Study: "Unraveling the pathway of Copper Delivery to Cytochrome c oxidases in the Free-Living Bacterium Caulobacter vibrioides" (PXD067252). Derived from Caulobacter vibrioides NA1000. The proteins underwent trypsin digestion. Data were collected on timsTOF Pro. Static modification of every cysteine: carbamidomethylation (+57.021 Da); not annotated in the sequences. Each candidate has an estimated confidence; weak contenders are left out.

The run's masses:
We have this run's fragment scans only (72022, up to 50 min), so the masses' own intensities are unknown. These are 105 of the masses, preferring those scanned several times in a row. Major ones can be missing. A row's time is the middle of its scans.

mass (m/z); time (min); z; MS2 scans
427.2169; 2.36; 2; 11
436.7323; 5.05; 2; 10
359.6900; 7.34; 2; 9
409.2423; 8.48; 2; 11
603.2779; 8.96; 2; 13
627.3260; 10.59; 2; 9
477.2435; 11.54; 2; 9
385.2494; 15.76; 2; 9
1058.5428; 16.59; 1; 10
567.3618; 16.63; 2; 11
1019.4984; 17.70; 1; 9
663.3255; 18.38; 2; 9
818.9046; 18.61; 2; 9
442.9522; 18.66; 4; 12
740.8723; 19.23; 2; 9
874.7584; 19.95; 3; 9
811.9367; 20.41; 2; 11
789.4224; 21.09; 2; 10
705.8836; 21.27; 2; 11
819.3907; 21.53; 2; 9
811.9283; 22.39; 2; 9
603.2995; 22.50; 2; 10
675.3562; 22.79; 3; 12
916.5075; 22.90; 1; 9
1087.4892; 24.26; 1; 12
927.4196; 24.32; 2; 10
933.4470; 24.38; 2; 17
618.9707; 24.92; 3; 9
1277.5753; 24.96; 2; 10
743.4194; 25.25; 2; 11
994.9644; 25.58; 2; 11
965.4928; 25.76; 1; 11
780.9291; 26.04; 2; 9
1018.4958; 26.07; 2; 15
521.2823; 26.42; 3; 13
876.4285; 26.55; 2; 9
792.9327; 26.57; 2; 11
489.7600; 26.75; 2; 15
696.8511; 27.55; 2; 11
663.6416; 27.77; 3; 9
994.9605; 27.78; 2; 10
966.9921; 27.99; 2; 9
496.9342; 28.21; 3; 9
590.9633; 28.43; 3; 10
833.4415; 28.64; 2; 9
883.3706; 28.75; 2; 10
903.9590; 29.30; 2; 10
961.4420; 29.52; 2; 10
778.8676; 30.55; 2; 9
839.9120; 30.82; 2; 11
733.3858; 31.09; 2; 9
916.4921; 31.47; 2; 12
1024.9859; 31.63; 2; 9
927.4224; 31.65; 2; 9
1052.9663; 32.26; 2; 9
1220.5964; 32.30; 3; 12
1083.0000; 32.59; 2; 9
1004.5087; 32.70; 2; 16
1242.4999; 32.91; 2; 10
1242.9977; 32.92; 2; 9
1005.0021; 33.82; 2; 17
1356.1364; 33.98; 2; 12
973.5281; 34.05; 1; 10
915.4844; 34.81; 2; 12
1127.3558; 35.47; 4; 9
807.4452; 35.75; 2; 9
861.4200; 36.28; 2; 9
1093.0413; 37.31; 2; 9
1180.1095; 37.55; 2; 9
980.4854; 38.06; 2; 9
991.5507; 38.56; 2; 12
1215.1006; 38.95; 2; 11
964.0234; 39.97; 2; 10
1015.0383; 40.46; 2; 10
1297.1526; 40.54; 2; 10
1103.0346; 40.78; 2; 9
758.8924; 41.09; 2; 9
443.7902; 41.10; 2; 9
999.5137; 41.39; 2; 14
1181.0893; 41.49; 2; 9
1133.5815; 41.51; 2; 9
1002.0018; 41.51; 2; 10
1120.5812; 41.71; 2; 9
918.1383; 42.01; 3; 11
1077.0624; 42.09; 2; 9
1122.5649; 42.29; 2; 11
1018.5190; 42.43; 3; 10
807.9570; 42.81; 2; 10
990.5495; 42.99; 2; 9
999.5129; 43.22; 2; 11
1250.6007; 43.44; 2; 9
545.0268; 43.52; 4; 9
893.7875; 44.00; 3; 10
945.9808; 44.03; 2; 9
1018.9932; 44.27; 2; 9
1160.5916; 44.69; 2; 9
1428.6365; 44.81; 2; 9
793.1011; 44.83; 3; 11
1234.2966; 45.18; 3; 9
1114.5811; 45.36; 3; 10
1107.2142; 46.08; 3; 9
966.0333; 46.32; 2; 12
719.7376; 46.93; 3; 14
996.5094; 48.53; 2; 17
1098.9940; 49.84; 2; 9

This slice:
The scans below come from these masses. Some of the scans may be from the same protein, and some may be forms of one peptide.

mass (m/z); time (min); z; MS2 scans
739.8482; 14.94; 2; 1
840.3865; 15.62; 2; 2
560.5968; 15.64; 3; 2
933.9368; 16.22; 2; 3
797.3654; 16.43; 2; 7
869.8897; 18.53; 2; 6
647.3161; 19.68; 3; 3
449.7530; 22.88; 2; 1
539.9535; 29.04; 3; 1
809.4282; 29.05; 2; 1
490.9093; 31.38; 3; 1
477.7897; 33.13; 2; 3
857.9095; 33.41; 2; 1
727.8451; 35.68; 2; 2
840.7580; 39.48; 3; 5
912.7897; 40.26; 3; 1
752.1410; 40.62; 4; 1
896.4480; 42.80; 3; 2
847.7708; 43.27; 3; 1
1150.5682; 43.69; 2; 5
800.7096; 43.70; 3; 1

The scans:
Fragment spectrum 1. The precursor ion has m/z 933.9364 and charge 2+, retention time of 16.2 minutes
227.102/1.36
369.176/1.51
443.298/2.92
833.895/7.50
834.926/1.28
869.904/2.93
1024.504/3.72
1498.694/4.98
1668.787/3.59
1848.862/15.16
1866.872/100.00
Plausible peptides:
* EAPAPEGEEGAEGEAPAKK | 60%
From: Flagellar FliL protein (fliL, B8GXB6), if the peptide is right
Ions assigned:
369.176 → b4
443.298 → y4
833.895 → y17++
1498.694 → y15
1866.872 → parent

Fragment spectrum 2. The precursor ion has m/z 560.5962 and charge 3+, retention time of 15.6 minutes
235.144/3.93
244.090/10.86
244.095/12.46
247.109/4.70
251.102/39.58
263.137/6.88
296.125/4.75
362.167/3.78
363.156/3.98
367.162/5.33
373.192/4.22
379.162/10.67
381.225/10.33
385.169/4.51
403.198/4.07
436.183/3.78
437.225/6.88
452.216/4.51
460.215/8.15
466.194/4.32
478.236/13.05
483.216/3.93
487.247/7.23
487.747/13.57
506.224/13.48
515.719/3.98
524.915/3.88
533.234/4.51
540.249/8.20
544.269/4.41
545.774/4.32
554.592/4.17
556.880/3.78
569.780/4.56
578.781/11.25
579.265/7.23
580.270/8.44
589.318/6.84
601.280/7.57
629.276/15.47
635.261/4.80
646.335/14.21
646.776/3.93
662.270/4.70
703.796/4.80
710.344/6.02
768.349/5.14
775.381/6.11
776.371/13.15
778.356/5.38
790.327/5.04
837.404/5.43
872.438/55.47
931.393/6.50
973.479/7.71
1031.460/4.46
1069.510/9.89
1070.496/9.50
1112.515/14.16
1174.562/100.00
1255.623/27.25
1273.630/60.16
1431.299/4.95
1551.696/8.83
Plausible peptides:
* GADYVSNTPEGHAHPK | 99%
From: SpsF-related cytidylyltransferase (CCNA_02946, A0A0H3CBW8)
Ions assigned:
235.144 → int(YV-CO)
244.095 → b3
263.137 → int(YV)
381.225 → y3
385.169 → int(TPEG)
478.236 → y9-H2O++
487.247 → y9++
506.224 → b5
544.269 → y10++
554.592 → parent-H2O+++
578.781 → y11-H2O++
579.265 → y11-NH3++
589.318 → y5
629.276 → int(PEGHAH)
646.335 → y6
710.344 → y13-NH3++
775.381 → y7
776.371 → y14++
790.327 → b8-H2O
872.438 → y8
973.479 → y9
1069.510 → y10-H2O
1070.496 → y10-NH3
1174.562 → y11
1255.623 → y12-H2O
1273.630 → y12
1551.696 → y14

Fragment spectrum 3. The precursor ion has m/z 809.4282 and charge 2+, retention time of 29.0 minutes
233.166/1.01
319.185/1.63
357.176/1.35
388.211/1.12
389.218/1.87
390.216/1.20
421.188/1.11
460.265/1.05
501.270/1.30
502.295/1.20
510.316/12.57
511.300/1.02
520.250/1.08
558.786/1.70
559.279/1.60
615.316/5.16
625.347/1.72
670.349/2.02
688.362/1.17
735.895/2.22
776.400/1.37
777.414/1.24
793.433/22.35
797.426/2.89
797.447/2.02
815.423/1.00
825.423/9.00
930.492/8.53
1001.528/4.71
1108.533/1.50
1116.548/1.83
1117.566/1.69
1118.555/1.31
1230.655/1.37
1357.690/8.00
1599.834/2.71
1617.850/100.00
Plausible peptides:
* FIGALDAHPADHVVR | 99%
From: SpsF-related cytidylyltransferase (CCNA_02946, A0A0H3CBW8)
Ions assigned:
233.166 → a2
357.176 → int(GALD)
388.211 → y7-H2O++
389.218 → b4
501.270 → y9++
502.295 → b5
510.316 → y4
520.250 → int(PADHV)
558.786 → y10++
615.316 → y11++
625.347 → y5
670.349 → b7-H2O
688.362 → b7
735.895 → y14++
776.400 → y7-NH3
793.433 → y7
797.426 → a8
825.423 → b8
930.492 → y8
1001.528 → y9
1108.533 → b11
1116.548 → y10
1357.690 → y13
1617.850 → parent

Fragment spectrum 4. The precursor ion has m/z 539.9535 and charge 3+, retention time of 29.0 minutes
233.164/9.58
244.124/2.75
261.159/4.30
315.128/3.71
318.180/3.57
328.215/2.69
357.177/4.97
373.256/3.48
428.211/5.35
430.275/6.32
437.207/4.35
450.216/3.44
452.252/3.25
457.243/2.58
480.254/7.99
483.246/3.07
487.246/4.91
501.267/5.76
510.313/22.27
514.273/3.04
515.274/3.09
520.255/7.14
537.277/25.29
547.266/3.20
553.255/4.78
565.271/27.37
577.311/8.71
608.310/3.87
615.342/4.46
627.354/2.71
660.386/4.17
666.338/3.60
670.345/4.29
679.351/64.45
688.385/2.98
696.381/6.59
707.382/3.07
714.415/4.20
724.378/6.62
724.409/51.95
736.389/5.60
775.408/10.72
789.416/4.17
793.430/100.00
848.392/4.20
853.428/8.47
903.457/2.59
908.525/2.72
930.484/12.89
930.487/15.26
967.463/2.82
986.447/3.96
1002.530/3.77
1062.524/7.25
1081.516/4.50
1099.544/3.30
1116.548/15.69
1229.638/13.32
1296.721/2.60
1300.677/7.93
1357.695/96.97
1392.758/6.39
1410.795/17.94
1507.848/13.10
Same neutral mass as scan 3, in a different charge state and at about the same time. Recurring here: that scan's y4, y7, y8, y9++, y10 and y13.
Plausible peptides:
* FIGALDAHPADHVVR | 99%
From: SpsF-related cytidylyltransferase (CCNA_02946, A0A0H3CBW8)
Ions assigned:
233.164 → a2
261.159 → b2
318.180 → b3
357.177 → int(GALD)
373.256 → y3
501.267 → y9++
510.313 → y4
608.310 → y5-NH3
679.351 → y13++
696.381 → y6
793.430 → y7
930.487 → y8
1116.548 → y10
1229.638 → y11
1300.677 → y12
1357.695 → y13
Looks chimeric with: TAALPLGQPGR (2+), giving y5 514.273, y6 627.354, y7 724.409, y9 908.525

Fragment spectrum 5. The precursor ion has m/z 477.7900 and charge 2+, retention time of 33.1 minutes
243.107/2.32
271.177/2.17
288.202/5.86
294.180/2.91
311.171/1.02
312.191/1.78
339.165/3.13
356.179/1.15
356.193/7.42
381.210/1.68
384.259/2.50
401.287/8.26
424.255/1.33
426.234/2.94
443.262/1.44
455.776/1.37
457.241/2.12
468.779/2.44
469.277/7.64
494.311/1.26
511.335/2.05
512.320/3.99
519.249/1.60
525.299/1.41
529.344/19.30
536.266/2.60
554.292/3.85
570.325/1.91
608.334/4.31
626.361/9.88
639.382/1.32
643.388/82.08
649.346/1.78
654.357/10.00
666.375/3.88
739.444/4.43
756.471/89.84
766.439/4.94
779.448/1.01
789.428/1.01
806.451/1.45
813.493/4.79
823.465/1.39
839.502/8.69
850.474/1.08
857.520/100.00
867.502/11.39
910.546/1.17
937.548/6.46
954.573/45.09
Plausible peptides:
* PTINQLIR | 99%
From: Small ribosomal subunit protein uS12 (rpsL, B8H416)
Ions assigned:
243.107 → int(NQ)
271.177 → y2-NH3
288.202 → y2
294.180 → b3-H2O
312.191 → b3
356.193 → int(INQ)
384.259 → y3-NH3
401.287 → y3
426.234 → b4
457.241 → int(TINQ)
468.779 → parent-H2O++
469.277 → parent-NH3++
511.335 → y4-H2O
512.320 → y4-NH3
529.344 → y4
554.292 → b5
626.361 → y5-NH3
643.388 → y5
739.444 → y6-NH3
756.471 → y6
839.502 → y7-H2O
857.520 → y7
954.573 → parent

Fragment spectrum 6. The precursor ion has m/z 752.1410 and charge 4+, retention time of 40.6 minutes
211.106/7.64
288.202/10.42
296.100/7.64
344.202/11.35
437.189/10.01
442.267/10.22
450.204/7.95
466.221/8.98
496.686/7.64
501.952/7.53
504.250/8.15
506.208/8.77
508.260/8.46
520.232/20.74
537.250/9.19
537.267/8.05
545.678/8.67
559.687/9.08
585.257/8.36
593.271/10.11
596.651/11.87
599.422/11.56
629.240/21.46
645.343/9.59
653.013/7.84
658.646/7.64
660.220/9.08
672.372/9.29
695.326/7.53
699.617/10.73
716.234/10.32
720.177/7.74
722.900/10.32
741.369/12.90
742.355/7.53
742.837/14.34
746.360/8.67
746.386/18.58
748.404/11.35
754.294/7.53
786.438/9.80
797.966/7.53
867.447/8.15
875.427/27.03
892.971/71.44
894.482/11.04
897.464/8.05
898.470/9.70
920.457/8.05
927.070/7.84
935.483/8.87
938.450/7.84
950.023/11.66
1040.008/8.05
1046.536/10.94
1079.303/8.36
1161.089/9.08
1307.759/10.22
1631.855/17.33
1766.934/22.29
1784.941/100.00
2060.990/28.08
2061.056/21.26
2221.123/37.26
Plausible peptides:
* LTTGIEAVCYIPGEGHNLQEHSVVLIR | 90%
From: Small ribosomal subunit protein uS12 (rpsL, B8H416)
Ions assigned:
288.202 → y2
599.422 → y5
722.900 → y12++
892.971 → y16++
897.464 → y24+++
1307.759 → y11
1766.934 → y16-H2O
1784.941 → y16
2061.056 → y18
2221.123 → y19

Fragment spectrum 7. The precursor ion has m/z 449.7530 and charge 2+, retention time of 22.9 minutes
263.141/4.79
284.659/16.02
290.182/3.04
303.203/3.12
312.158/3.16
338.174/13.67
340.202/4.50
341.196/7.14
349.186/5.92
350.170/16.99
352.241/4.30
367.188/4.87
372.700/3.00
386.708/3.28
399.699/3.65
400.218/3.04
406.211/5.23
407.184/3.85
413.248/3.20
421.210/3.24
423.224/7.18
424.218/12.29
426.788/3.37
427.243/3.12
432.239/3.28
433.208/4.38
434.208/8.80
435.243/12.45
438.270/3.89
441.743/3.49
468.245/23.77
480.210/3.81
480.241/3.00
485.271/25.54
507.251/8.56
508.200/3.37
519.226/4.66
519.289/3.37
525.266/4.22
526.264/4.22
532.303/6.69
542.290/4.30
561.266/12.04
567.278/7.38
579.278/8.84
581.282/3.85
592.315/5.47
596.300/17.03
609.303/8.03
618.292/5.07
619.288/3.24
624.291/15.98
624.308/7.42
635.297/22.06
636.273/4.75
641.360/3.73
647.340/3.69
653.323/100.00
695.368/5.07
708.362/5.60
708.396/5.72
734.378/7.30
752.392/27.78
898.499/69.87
Plausible peptides:
* GVLD[Dehydrated]TQGVK | 45%
From: Small ribosomal subunit protein uS12 (rpsL, B8H416), if the peptide is right
Ions assigned:
303.203 → y3
349.186 → b4-H2O
413.248 → y4-H2O
468.245 → b5
532.303 → y5
579.278 → b6-NH3
596.300 → b6
653.323 → b7
734.378 → b8-H2O
752.392 → b8
898.499 → parent

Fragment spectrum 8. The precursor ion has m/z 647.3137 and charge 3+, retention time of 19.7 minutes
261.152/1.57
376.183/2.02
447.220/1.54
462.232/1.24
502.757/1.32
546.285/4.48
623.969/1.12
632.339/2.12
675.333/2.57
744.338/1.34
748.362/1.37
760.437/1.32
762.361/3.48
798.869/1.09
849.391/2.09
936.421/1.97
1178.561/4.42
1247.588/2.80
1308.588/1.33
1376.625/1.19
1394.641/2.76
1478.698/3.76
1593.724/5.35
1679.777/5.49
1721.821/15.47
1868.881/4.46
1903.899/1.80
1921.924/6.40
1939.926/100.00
Plausible peptides:
* AFKDGLKDESSSEVADNK | 98%
From: Sec-independent protein translocase protein TatA (tatA, B8GX57)
Ions assigned:
261.152 → y2
376.183 → y3
447.220 → y4
462.232 → b4
502.757 → b9++
546.285 → y5
632.339 → b6
675.333 → y6
744.338 → y7-H2O
760.437 → b7
762.361 → y7
849.391 → y8
936.421 → y9
1178.561 → b11
1247.588 → b12-H2O
1308.588 → y12
1376.625 → b13-H2O
1394.641 → b13
1478.698 → y14
1593.724 → y15
1679.777 → b16
1721.821 → y16
1868.881 → y17
1939.926 → parent

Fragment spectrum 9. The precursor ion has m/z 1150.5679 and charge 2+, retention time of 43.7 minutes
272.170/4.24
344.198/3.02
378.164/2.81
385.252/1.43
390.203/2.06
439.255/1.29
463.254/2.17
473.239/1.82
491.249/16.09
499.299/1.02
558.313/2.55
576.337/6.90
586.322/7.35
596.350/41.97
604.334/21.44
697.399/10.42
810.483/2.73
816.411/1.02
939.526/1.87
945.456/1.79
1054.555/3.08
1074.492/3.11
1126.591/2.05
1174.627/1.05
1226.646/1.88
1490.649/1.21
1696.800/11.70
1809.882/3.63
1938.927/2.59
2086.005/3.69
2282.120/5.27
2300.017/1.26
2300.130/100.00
Plausible peptides:
* LTFELPDEETADELTPNLPR | 99%
From: Flagellar FliL protein (fliL, B8GXB6)
Ions assigned:
272.170 → y2
344.198 → b3-H2O
378.164 → int(TFE)
385.252 → y3
390.203 → int(FEL)
463.254 → a4
473.239 → b4-H2O
491.249 → b4
499.299 → y4
576.337 → a5
586.322 → b5-H2O
596.350 → y5
604.334 → b5
697.399 → y6
810.483 → y7
816.411 → b7
939.526 → y8
945.456 → b8
1054.555 → y9
1074.492 → b9
1226.646 → y11
1490.649 → b13
1696.800 → y15
1809.882 → y16
1938.927 → y17
2086.005 → y18
2300.130 → parent

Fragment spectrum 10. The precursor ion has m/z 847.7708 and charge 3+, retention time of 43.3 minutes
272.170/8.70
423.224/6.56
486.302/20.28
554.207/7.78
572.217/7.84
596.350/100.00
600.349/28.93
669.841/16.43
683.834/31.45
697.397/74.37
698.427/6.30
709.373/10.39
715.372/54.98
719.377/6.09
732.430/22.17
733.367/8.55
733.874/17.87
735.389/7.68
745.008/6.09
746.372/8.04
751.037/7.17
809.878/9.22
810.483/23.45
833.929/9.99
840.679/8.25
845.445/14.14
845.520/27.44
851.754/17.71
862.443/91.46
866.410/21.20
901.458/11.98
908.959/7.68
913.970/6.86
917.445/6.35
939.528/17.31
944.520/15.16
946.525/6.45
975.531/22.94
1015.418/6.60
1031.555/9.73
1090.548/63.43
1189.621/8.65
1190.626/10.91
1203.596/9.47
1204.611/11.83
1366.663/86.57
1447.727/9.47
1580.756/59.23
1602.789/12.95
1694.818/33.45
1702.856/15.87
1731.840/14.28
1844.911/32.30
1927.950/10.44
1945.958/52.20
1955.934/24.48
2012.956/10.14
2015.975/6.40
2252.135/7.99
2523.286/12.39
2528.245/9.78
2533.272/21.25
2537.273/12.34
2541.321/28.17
Relative to scan 9, the neutral mass is about 241.17 Da heavier. The peaks in common include scan 9's y2, y5, y6, y7 and y8. Moved by the same mass: scan 9's b4 to 732.430 (b6 here), b5 to 845.520 (b7 here), b13 to 1731.840 (b15 here).
Plausible peptides:
* LKLTFELPDEETADELTPNLPR | 90%
From: Flagellar FliL protein (fliL, B8GXB6)
Ions assigned:
272.170 → y2
572.217 → int(PDEET)
596.350 → y5
669.841 → y12-NH3++
697.397 → y6
732.430 → b6
735.389 → b13-H2O++
810.483 → y7
845.520 → b7
866.410 → b15++
939.528 → y8
1602.789 → b14
1731.840 → b15
1844.911 → b16
1927.950 → b17-H2O
1945.958 → b17
2252.135 → b20-H2O
2541.321 → parent

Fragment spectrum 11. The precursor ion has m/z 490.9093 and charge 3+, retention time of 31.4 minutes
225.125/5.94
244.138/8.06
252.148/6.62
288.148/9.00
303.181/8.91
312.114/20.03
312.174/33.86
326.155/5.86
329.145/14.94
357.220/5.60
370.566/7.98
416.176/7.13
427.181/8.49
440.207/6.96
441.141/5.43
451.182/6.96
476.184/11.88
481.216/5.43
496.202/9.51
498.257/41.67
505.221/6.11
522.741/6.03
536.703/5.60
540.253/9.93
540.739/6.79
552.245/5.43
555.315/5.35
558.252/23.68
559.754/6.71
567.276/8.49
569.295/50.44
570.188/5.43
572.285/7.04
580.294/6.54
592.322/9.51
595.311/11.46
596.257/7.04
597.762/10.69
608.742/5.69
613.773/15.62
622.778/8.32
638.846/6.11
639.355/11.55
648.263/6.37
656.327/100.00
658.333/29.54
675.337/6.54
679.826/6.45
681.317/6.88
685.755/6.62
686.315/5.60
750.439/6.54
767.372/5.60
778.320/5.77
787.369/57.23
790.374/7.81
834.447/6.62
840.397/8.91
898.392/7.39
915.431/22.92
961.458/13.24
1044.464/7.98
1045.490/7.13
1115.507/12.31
Plausible peptides:
* LLEAEQMSAWHR | 99%
From: Cupin superfamily protein (CCNA_00552, A0A0H3C403)
Ions assigned:
329.145 → int(AEQ)
476.184 → int(EQMS)
498.257 → y3
522.741 → y8++
558.252 → y9++
569.295 → y4
613.773 → y10-H2O++
622.778 → y10++
656.327 → y5
787.369 → y6
898.392 → y7-NH3
915.431 → y7
1044.464 → y8
1115.507 → y9

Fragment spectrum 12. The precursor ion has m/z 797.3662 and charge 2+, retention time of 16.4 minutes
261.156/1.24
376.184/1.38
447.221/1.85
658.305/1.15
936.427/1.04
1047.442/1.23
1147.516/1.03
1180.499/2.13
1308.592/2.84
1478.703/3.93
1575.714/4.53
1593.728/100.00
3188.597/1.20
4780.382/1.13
Relative to scan 8, the neutral mass is about 346.20 Da lighter. Recurring here: that scan's y2, y3, y4, y9, y12 and y14.
Plausible peptides:
* DGLKDESSSEVADNK | 90%
From: Sec-independent protein translocase protein TatA (tatA, B8GX57)
Ions assigned:
261.156 → y2
376.184 → y3
447.221 → y4
658.305 → b6
936.427 → y9
1147.516 → b11
1180.499 → y11
1308.592 → y12
1478.703 → y14
1593.728 → parent

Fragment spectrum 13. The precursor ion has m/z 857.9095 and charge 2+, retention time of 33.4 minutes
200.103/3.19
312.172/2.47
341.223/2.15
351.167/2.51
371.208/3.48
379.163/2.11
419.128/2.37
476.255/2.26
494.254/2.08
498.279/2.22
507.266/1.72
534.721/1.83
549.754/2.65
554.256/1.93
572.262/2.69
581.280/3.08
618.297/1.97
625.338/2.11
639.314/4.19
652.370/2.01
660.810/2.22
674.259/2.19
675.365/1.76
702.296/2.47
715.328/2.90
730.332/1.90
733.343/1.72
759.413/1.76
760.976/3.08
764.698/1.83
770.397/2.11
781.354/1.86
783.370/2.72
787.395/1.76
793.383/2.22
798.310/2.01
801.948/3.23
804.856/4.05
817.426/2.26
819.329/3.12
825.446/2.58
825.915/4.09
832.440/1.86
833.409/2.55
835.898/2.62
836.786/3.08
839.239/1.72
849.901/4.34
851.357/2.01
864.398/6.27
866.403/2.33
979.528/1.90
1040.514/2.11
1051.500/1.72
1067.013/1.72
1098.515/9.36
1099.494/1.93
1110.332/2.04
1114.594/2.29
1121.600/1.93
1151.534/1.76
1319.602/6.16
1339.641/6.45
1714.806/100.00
Plausible peptides:
* M[Oxidation]LDLQPHPEGGWYR | 90%
From: Cupin superfamily protein (CCNA_00552, A0A0H3C403)
Ions assigned:
549.754 → y9++
581.280 → y4
833.409 → b7-H2O
864.398 → y7
1098.515 → y9
1339.641 → y11

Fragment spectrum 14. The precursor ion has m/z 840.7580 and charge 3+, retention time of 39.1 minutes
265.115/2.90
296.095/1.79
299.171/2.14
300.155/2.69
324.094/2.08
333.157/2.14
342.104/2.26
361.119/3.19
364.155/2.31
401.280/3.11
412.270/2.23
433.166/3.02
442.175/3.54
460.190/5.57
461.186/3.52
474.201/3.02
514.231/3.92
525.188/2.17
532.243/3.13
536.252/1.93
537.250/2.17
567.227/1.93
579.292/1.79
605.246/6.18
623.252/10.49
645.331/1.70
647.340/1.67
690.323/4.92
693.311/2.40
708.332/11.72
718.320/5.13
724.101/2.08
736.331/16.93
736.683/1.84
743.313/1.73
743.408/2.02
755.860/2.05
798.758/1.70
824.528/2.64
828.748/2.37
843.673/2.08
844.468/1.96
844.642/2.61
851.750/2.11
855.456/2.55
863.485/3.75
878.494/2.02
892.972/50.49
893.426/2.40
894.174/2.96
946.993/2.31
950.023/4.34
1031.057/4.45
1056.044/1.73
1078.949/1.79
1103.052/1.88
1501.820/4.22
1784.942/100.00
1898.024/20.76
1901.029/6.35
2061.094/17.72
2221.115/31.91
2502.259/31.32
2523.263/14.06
Against scan 6, this peptide measures about 485.28 Da lighter. Shared peaks include scan 6's y16, y16++, y18 and y19.
Plausible peptides:
* EAVCYIPGEGHNLQEHSVVLIR | 90%
From: Small ribosomal subunit protein uS12 (rpsL, B8H416)
Ions assigned:
300.155 → b3
401.280 → y3
442.175 → b4-H2O
460.190 → b4
536.252 → int(VCYI)
605.246 → b5-H2O
623.252 → b5
718.320 → b6-H2O
736.331 → b6
892.972 → y16++
1031.057 → y18++
1501.820 → y13
1784.942 → y16
1898.024 → y17
2061.094 → y18
2221.115 → y19

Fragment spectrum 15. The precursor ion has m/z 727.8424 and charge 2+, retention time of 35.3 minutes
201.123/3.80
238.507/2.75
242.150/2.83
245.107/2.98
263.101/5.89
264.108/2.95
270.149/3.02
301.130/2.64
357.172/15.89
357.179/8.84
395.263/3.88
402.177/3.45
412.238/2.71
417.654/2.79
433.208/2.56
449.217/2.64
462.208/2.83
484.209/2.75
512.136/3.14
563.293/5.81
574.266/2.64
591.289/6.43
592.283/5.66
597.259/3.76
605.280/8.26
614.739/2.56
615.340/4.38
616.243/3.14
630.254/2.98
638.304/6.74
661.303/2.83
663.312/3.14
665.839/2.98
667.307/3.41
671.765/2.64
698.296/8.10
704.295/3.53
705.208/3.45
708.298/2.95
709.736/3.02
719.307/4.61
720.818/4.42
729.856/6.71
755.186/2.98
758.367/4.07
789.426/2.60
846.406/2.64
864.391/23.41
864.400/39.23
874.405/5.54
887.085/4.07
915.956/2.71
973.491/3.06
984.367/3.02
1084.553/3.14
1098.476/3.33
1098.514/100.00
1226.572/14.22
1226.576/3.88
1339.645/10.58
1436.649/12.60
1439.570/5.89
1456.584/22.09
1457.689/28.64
Relative to scan 13, the neutral mass is about 260.13 Da lighter. Shared peaks include scan 13's y7, y9 and y11.
Plausible peptides:
* DLQPHPEGGWYR | 99%
From: Cupin superfamily protein (CCNA_00552, A0A0H3C403)
Ions assigned:
201.123 → a2
242.150 → int(LQ)
301.130 → int(GGW)
357.179 → b3
563.293 → a5
574.266 → b5-NH3
591.289 → b5
605.280 → y10-NH3++
638.304 → y5
846.406 → a8
864.400 → y7
874.405 → b8
1098.514 → y9
1226.572 → y10
1339.645 → y11

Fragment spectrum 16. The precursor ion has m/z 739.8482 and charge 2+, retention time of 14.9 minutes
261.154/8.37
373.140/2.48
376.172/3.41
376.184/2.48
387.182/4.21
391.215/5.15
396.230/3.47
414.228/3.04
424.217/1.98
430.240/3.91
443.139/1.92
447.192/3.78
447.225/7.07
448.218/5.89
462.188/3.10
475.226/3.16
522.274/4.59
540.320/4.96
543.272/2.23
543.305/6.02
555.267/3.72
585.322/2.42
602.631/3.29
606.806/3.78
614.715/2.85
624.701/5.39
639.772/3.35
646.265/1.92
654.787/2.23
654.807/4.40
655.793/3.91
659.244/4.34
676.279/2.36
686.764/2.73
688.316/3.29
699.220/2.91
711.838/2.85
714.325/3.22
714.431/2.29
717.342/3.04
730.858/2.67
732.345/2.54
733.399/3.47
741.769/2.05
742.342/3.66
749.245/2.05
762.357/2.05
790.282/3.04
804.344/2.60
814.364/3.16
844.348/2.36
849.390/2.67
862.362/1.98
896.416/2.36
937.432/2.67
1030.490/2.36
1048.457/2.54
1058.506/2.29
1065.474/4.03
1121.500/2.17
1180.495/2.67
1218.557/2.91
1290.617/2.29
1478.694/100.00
Against scan 12, the neutral mass is about 115.04 Da lighter. Shared peaks include scan 12's y2, y3, y4 and y11. Moved by the same mass: scan 12's b6 to 543.272 (b5 here).
Plausible peptides:
* GLKDESSSEVADNK | 99%
From: Sec-independent protein translocase protein TatA (tatA, B8GX57)
Ions assigned:
261.154 → y2
376.184 → y3
396.230 → b4-H2O
414.228 → b4
447.225 → y4
543.272 → b5
654.807 → y12++
717.342 → b7
730.858 → parent-H2O++
762.357 → y7
849.390 → y8
1048.457 → y10-NH3
1065.474 → y10
1180.495 → y11
1218.557 → b12
1478.694 → parent

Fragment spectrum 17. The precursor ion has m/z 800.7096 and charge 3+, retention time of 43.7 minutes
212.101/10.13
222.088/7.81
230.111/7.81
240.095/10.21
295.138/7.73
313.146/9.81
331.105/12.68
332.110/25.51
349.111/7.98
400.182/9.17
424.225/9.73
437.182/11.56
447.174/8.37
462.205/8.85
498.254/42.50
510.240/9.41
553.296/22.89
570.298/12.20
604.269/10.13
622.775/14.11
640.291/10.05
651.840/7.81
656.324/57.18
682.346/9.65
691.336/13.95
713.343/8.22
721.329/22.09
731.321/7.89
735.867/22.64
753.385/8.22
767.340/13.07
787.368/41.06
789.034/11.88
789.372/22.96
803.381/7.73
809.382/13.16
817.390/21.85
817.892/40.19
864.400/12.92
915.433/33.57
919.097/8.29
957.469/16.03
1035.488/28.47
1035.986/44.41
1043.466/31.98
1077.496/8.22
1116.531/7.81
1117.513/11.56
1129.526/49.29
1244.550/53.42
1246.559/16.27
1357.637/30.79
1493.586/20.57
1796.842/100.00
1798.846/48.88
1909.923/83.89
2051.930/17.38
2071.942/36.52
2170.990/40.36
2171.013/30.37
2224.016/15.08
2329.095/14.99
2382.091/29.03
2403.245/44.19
Compared with scan 11, this peptide measures about 929.40 Da heavier. The peaks in common include scan 11's y3, y5, y6, y7 and y10++.
Plausible peptides:
* AASTCIYYLLEAEQMSAWHR | 99%
From: Cupin superfamily protein (CCNA_00552, A0A0H3C403)
Ions assigned:
212.101 → b3-H2O
230.111 → b3
313.146 → b4-H2O
462.205 → int(STCI)
498.254 → y3
604.269 → b6
622.775 → y10++
656.324 → y5
735.867 → y12++
767.340 → b7
787.368 → y6
817.390 → y13++
817.892 → y13++ isotope
915.433 → y7
1035.488 → y16++
1035.986 → y16++ isotope
1043.466 → b9
1077.496 → y17-NH3++
1129.526 → y18++
1244.550 → y10
1357.637 → y11
1796.842 → y14
1909.923 → y15
2051.930 → y16-H2O
2071.942 → b18-NH3
2171.013 → y17
2329.095 → y19

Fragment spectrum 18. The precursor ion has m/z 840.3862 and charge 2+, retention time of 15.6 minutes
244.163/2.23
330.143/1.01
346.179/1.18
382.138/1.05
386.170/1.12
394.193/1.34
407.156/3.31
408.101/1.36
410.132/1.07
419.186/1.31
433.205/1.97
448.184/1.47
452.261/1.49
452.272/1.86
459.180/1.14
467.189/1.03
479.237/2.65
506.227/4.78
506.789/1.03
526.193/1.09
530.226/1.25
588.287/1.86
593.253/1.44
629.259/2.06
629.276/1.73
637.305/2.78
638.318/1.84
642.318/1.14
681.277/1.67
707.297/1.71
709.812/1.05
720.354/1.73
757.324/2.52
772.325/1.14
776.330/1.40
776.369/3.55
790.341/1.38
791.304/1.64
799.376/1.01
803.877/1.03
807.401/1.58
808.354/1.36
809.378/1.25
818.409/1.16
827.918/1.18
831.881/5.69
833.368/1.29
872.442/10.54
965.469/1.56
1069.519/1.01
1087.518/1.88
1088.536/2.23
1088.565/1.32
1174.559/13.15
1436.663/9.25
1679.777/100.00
Same neutral mass as scan 2, at another charge and at about the same time. Recurring here: scan 2's b5, y8, y11 and y14++.
Plausible peptides:
* GADYVSNTPEGHAHPK | 90%
From: SpsF-related cytidylyltransferase (CCNA_02946, A0A0H3CBW8)
Ions assigned:
244.163 → y2
407.156 → b4
452.261 → y4
506.227 → b5
593.253 → b6
629.276 → int(PEGHAH)
707.297 → b7
709.812 → b14-H2O++
776.369 → y14++
790.341 → b8-H2O
808.354 → b8
831.881 → parent-NH3++
872.442 → y8
1069.519 → y10-H2O
1087.518 → y10
1174.559 → y11
1679.777 → parent

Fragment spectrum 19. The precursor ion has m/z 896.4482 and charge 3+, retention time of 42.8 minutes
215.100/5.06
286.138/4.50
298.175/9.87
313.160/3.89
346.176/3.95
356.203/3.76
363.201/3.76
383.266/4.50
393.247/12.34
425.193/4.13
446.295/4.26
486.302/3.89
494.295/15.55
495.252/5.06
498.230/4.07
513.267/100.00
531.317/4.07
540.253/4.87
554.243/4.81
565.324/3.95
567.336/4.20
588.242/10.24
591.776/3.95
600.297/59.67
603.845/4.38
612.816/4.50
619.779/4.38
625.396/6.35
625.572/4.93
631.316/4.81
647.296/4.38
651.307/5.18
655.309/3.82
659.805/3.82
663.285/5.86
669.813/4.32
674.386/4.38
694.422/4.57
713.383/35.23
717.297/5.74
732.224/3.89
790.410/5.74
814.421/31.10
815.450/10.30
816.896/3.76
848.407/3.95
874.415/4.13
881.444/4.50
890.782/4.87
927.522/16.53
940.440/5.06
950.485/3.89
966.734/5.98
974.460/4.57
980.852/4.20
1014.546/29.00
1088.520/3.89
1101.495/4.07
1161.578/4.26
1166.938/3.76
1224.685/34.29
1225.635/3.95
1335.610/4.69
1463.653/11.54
Plausible peptides:
* VDAVETWHYYAGAPISLTLSPPDGK | 90%
From: Cupin superfamily protein (CCNA_00552, A0A0H3C403)
Ions assigned:
215.100 → b2
286.138 → b3
298.175 → int(PIS)
425.193 → int(TWH)
495.252 → y5-H2O
513.267 → y5
600.297 → y6
603.845 → y12-H2O++
713.383 → y7
814.421 → y8
890.782 → parent-NH3+++
927.522 → y9
1014.546 → y10
1101.495 → b9
1224.685 → y12
1335.610 → b11
1463.653 → b13

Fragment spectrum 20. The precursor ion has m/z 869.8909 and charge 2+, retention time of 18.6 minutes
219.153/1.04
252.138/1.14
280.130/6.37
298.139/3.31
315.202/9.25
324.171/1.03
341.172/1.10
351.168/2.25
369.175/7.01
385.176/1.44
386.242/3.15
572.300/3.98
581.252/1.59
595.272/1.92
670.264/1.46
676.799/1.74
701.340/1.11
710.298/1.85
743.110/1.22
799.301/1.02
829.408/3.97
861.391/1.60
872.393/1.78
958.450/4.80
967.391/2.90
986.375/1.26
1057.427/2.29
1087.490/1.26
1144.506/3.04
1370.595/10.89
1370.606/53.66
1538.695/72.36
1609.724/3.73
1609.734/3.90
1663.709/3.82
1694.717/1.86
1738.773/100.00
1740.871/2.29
Plausible peptides:
* EAPAPEGEEGAEGEAPAK | 99%
From: Flagellar FliL protein (fliL, B8GXB6)
Ions assigned:
280.130 → b3-H2O
298.139 → b3
315.202 → y3
351.168 → b4-H2O
369.175 → b4
386.242 → y4
572.300 → y6
581.252 → int(PAPEGE)
595.272 → b6
676.799 → y14-H2O++
701.340 → y7
829.408 → y9
861.391 → parent-NH3++
958.450 → y10
967.391 → b10
1087.490 → y11
1144.506 → y12
1370.606 → y14
1538.695 → y16
1609.734 → y17
1738.773 → parent

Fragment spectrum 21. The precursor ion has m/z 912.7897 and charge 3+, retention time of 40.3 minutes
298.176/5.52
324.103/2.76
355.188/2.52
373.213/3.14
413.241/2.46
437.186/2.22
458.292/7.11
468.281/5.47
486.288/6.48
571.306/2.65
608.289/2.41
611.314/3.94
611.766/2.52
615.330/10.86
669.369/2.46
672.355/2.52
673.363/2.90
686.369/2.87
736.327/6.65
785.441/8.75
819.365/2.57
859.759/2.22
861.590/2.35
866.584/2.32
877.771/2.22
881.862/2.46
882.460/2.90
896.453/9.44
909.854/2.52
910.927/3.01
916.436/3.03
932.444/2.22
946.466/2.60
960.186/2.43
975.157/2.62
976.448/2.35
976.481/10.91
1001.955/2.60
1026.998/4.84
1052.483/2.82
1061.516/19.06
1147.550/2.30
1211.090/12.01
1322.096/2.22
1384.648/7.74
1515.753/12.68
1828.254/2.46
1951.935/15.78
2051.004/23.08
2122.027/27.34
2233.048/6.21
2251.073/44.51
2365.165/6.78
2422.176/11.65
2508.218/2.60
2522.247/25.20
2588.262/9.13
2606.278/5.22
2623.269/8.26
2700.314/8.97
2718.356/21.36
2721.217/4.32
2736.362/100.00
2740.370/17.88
Plausible peptides:
* LTTGIEAVCYIPGEGHNLQEHSVVL | 90%
From: Small ribosomal subunit protein uS12 (rpsL, B8H416)
Ions assigned:
298.176 → b3-H2O
373.213 → b4
413.241 → int(IEAV)
437.186 → int(CYI)
458.292 → a5
468.281 → b5-H2O
486.288 → b5
615.330 → b6
686.369 → b7
785.441 → b8
896.453 → y16++
976.481 → y17++
1061.516 → y19++
1211.090 → y22++
1515.753 → y14
1951.935 → y17
2051.004 → y18
2122.027 → y19
2233.048 → y20-H2O
2251.073 → y20
2522.247 → y23
2588.262 → b24-NH3
2606.278 → y24-NH3
2623.269 → y24
2736.362 → parent

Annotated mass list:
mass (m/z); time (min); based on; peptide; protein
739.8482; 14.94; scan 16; GLKDESSSEVADNK; tatA
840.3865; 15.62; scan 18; GADYVSNTPEGHAHPK; SpsF-related cytidylyltransferase (A0A0H3CBW8)
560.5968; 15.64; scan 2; GADYVSNTPEGHAHPK; SpsF-related cytidylyltransferase (A0A0H3CBW8)
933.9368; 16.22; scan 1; EAPAPEGEEGAEGEAPAKK (uncertain); fliL, if the peptide is right
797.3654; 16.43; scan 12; DGLKDESSSEVADNK; tatA
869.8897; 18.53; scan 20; EAPAPEGEEGAEGEAPAK; fliL
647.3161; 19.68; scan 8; AFKDGLKDESSSEVADNK; tatA
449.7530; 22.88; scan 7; GVLD[Dehydrated]TQGVK (only a guess); rpsL, if the peptide is right
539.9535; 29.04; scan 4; FIGALDAHPADHVVR; SpsF-related cytidylyltransferase (A0A0H3CBW8)
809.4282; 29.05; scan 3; FIGALDAHPADHVVR; SpsF-related cytidylyltransferase (A0A0H3CBW8)
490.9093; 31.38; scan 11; LLEAEQMSAWHR; Cupin superfamily protein (A0A0H3C403)
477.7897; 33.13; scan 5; PTINQLIR; rpsL
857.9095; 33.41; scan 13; M[Oxidation]LDLQPHPEGGWYR; Cupin superfamily protein (A0A0H3C403)
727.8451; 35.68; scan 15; DLQPHPEGGWYR; Cupin superfamily protein (A0A0H3C403)
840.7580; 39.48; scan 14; EAVCYIPGEGHNLQEHSVVLIR; rpsL
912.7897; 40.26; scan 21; LTTGIEAVCYIPGEGHNLQEHSVVL; rpsL
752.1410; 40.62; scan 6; LTTGIEAVCYIPGEGHNLQEHSVVLIR; rpsL
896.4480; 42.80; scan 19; VDAVETWHYYAGAPISLTLSPPDGK; Cupin superfamily protein (A0A0H3C403)
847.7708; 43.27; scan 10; LKLTFELPDEETADELTPNLPR; fliL
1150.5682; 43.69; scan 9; LTFELPDEETADELTPNLPR; fliL
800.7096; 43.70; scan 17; AASTCIYYLLEAEQMSAWHR; Cupin superfamily protein (A0A0H3C403)

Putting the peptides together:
- Scans 2, 3, 4 and 18: 2 peptides of SpsF-related cytidylyltransferase (CCNA_02946, A0A0H3CBW8). These scans cover residues 81-95 and 119-134 of its 238 residues.
- Scans 5, 6, 14 and 21: 4 peptides of Small ribosomal subunit protein uS12 (rpsL, B8H416). These scans cover residues 2-9 and 57-83 of its 123 residues. Scan 7 may belong here too.
- Scans 8, 12 and 16: 3 peptides of Sec-independent protein translocase protein TatA (tatA, B8GX57). These scans cover residues 39-56 of its 74 residues.
- Scans 9, 10 and 20: 3 peptides of Flagellar FliL protein (fliL, B8GXB6). These scans cover residues 8-25 and 130-151 of its 205 residues. Scan 1 may belong here too.
- Scans 11, 13, 15, 17 and 19: 5 peptides of Cupin superfamily protein (CCNA_00552, A0A0H3C403). These scans cover residues 23-36 and 49-93 of its 156 residues.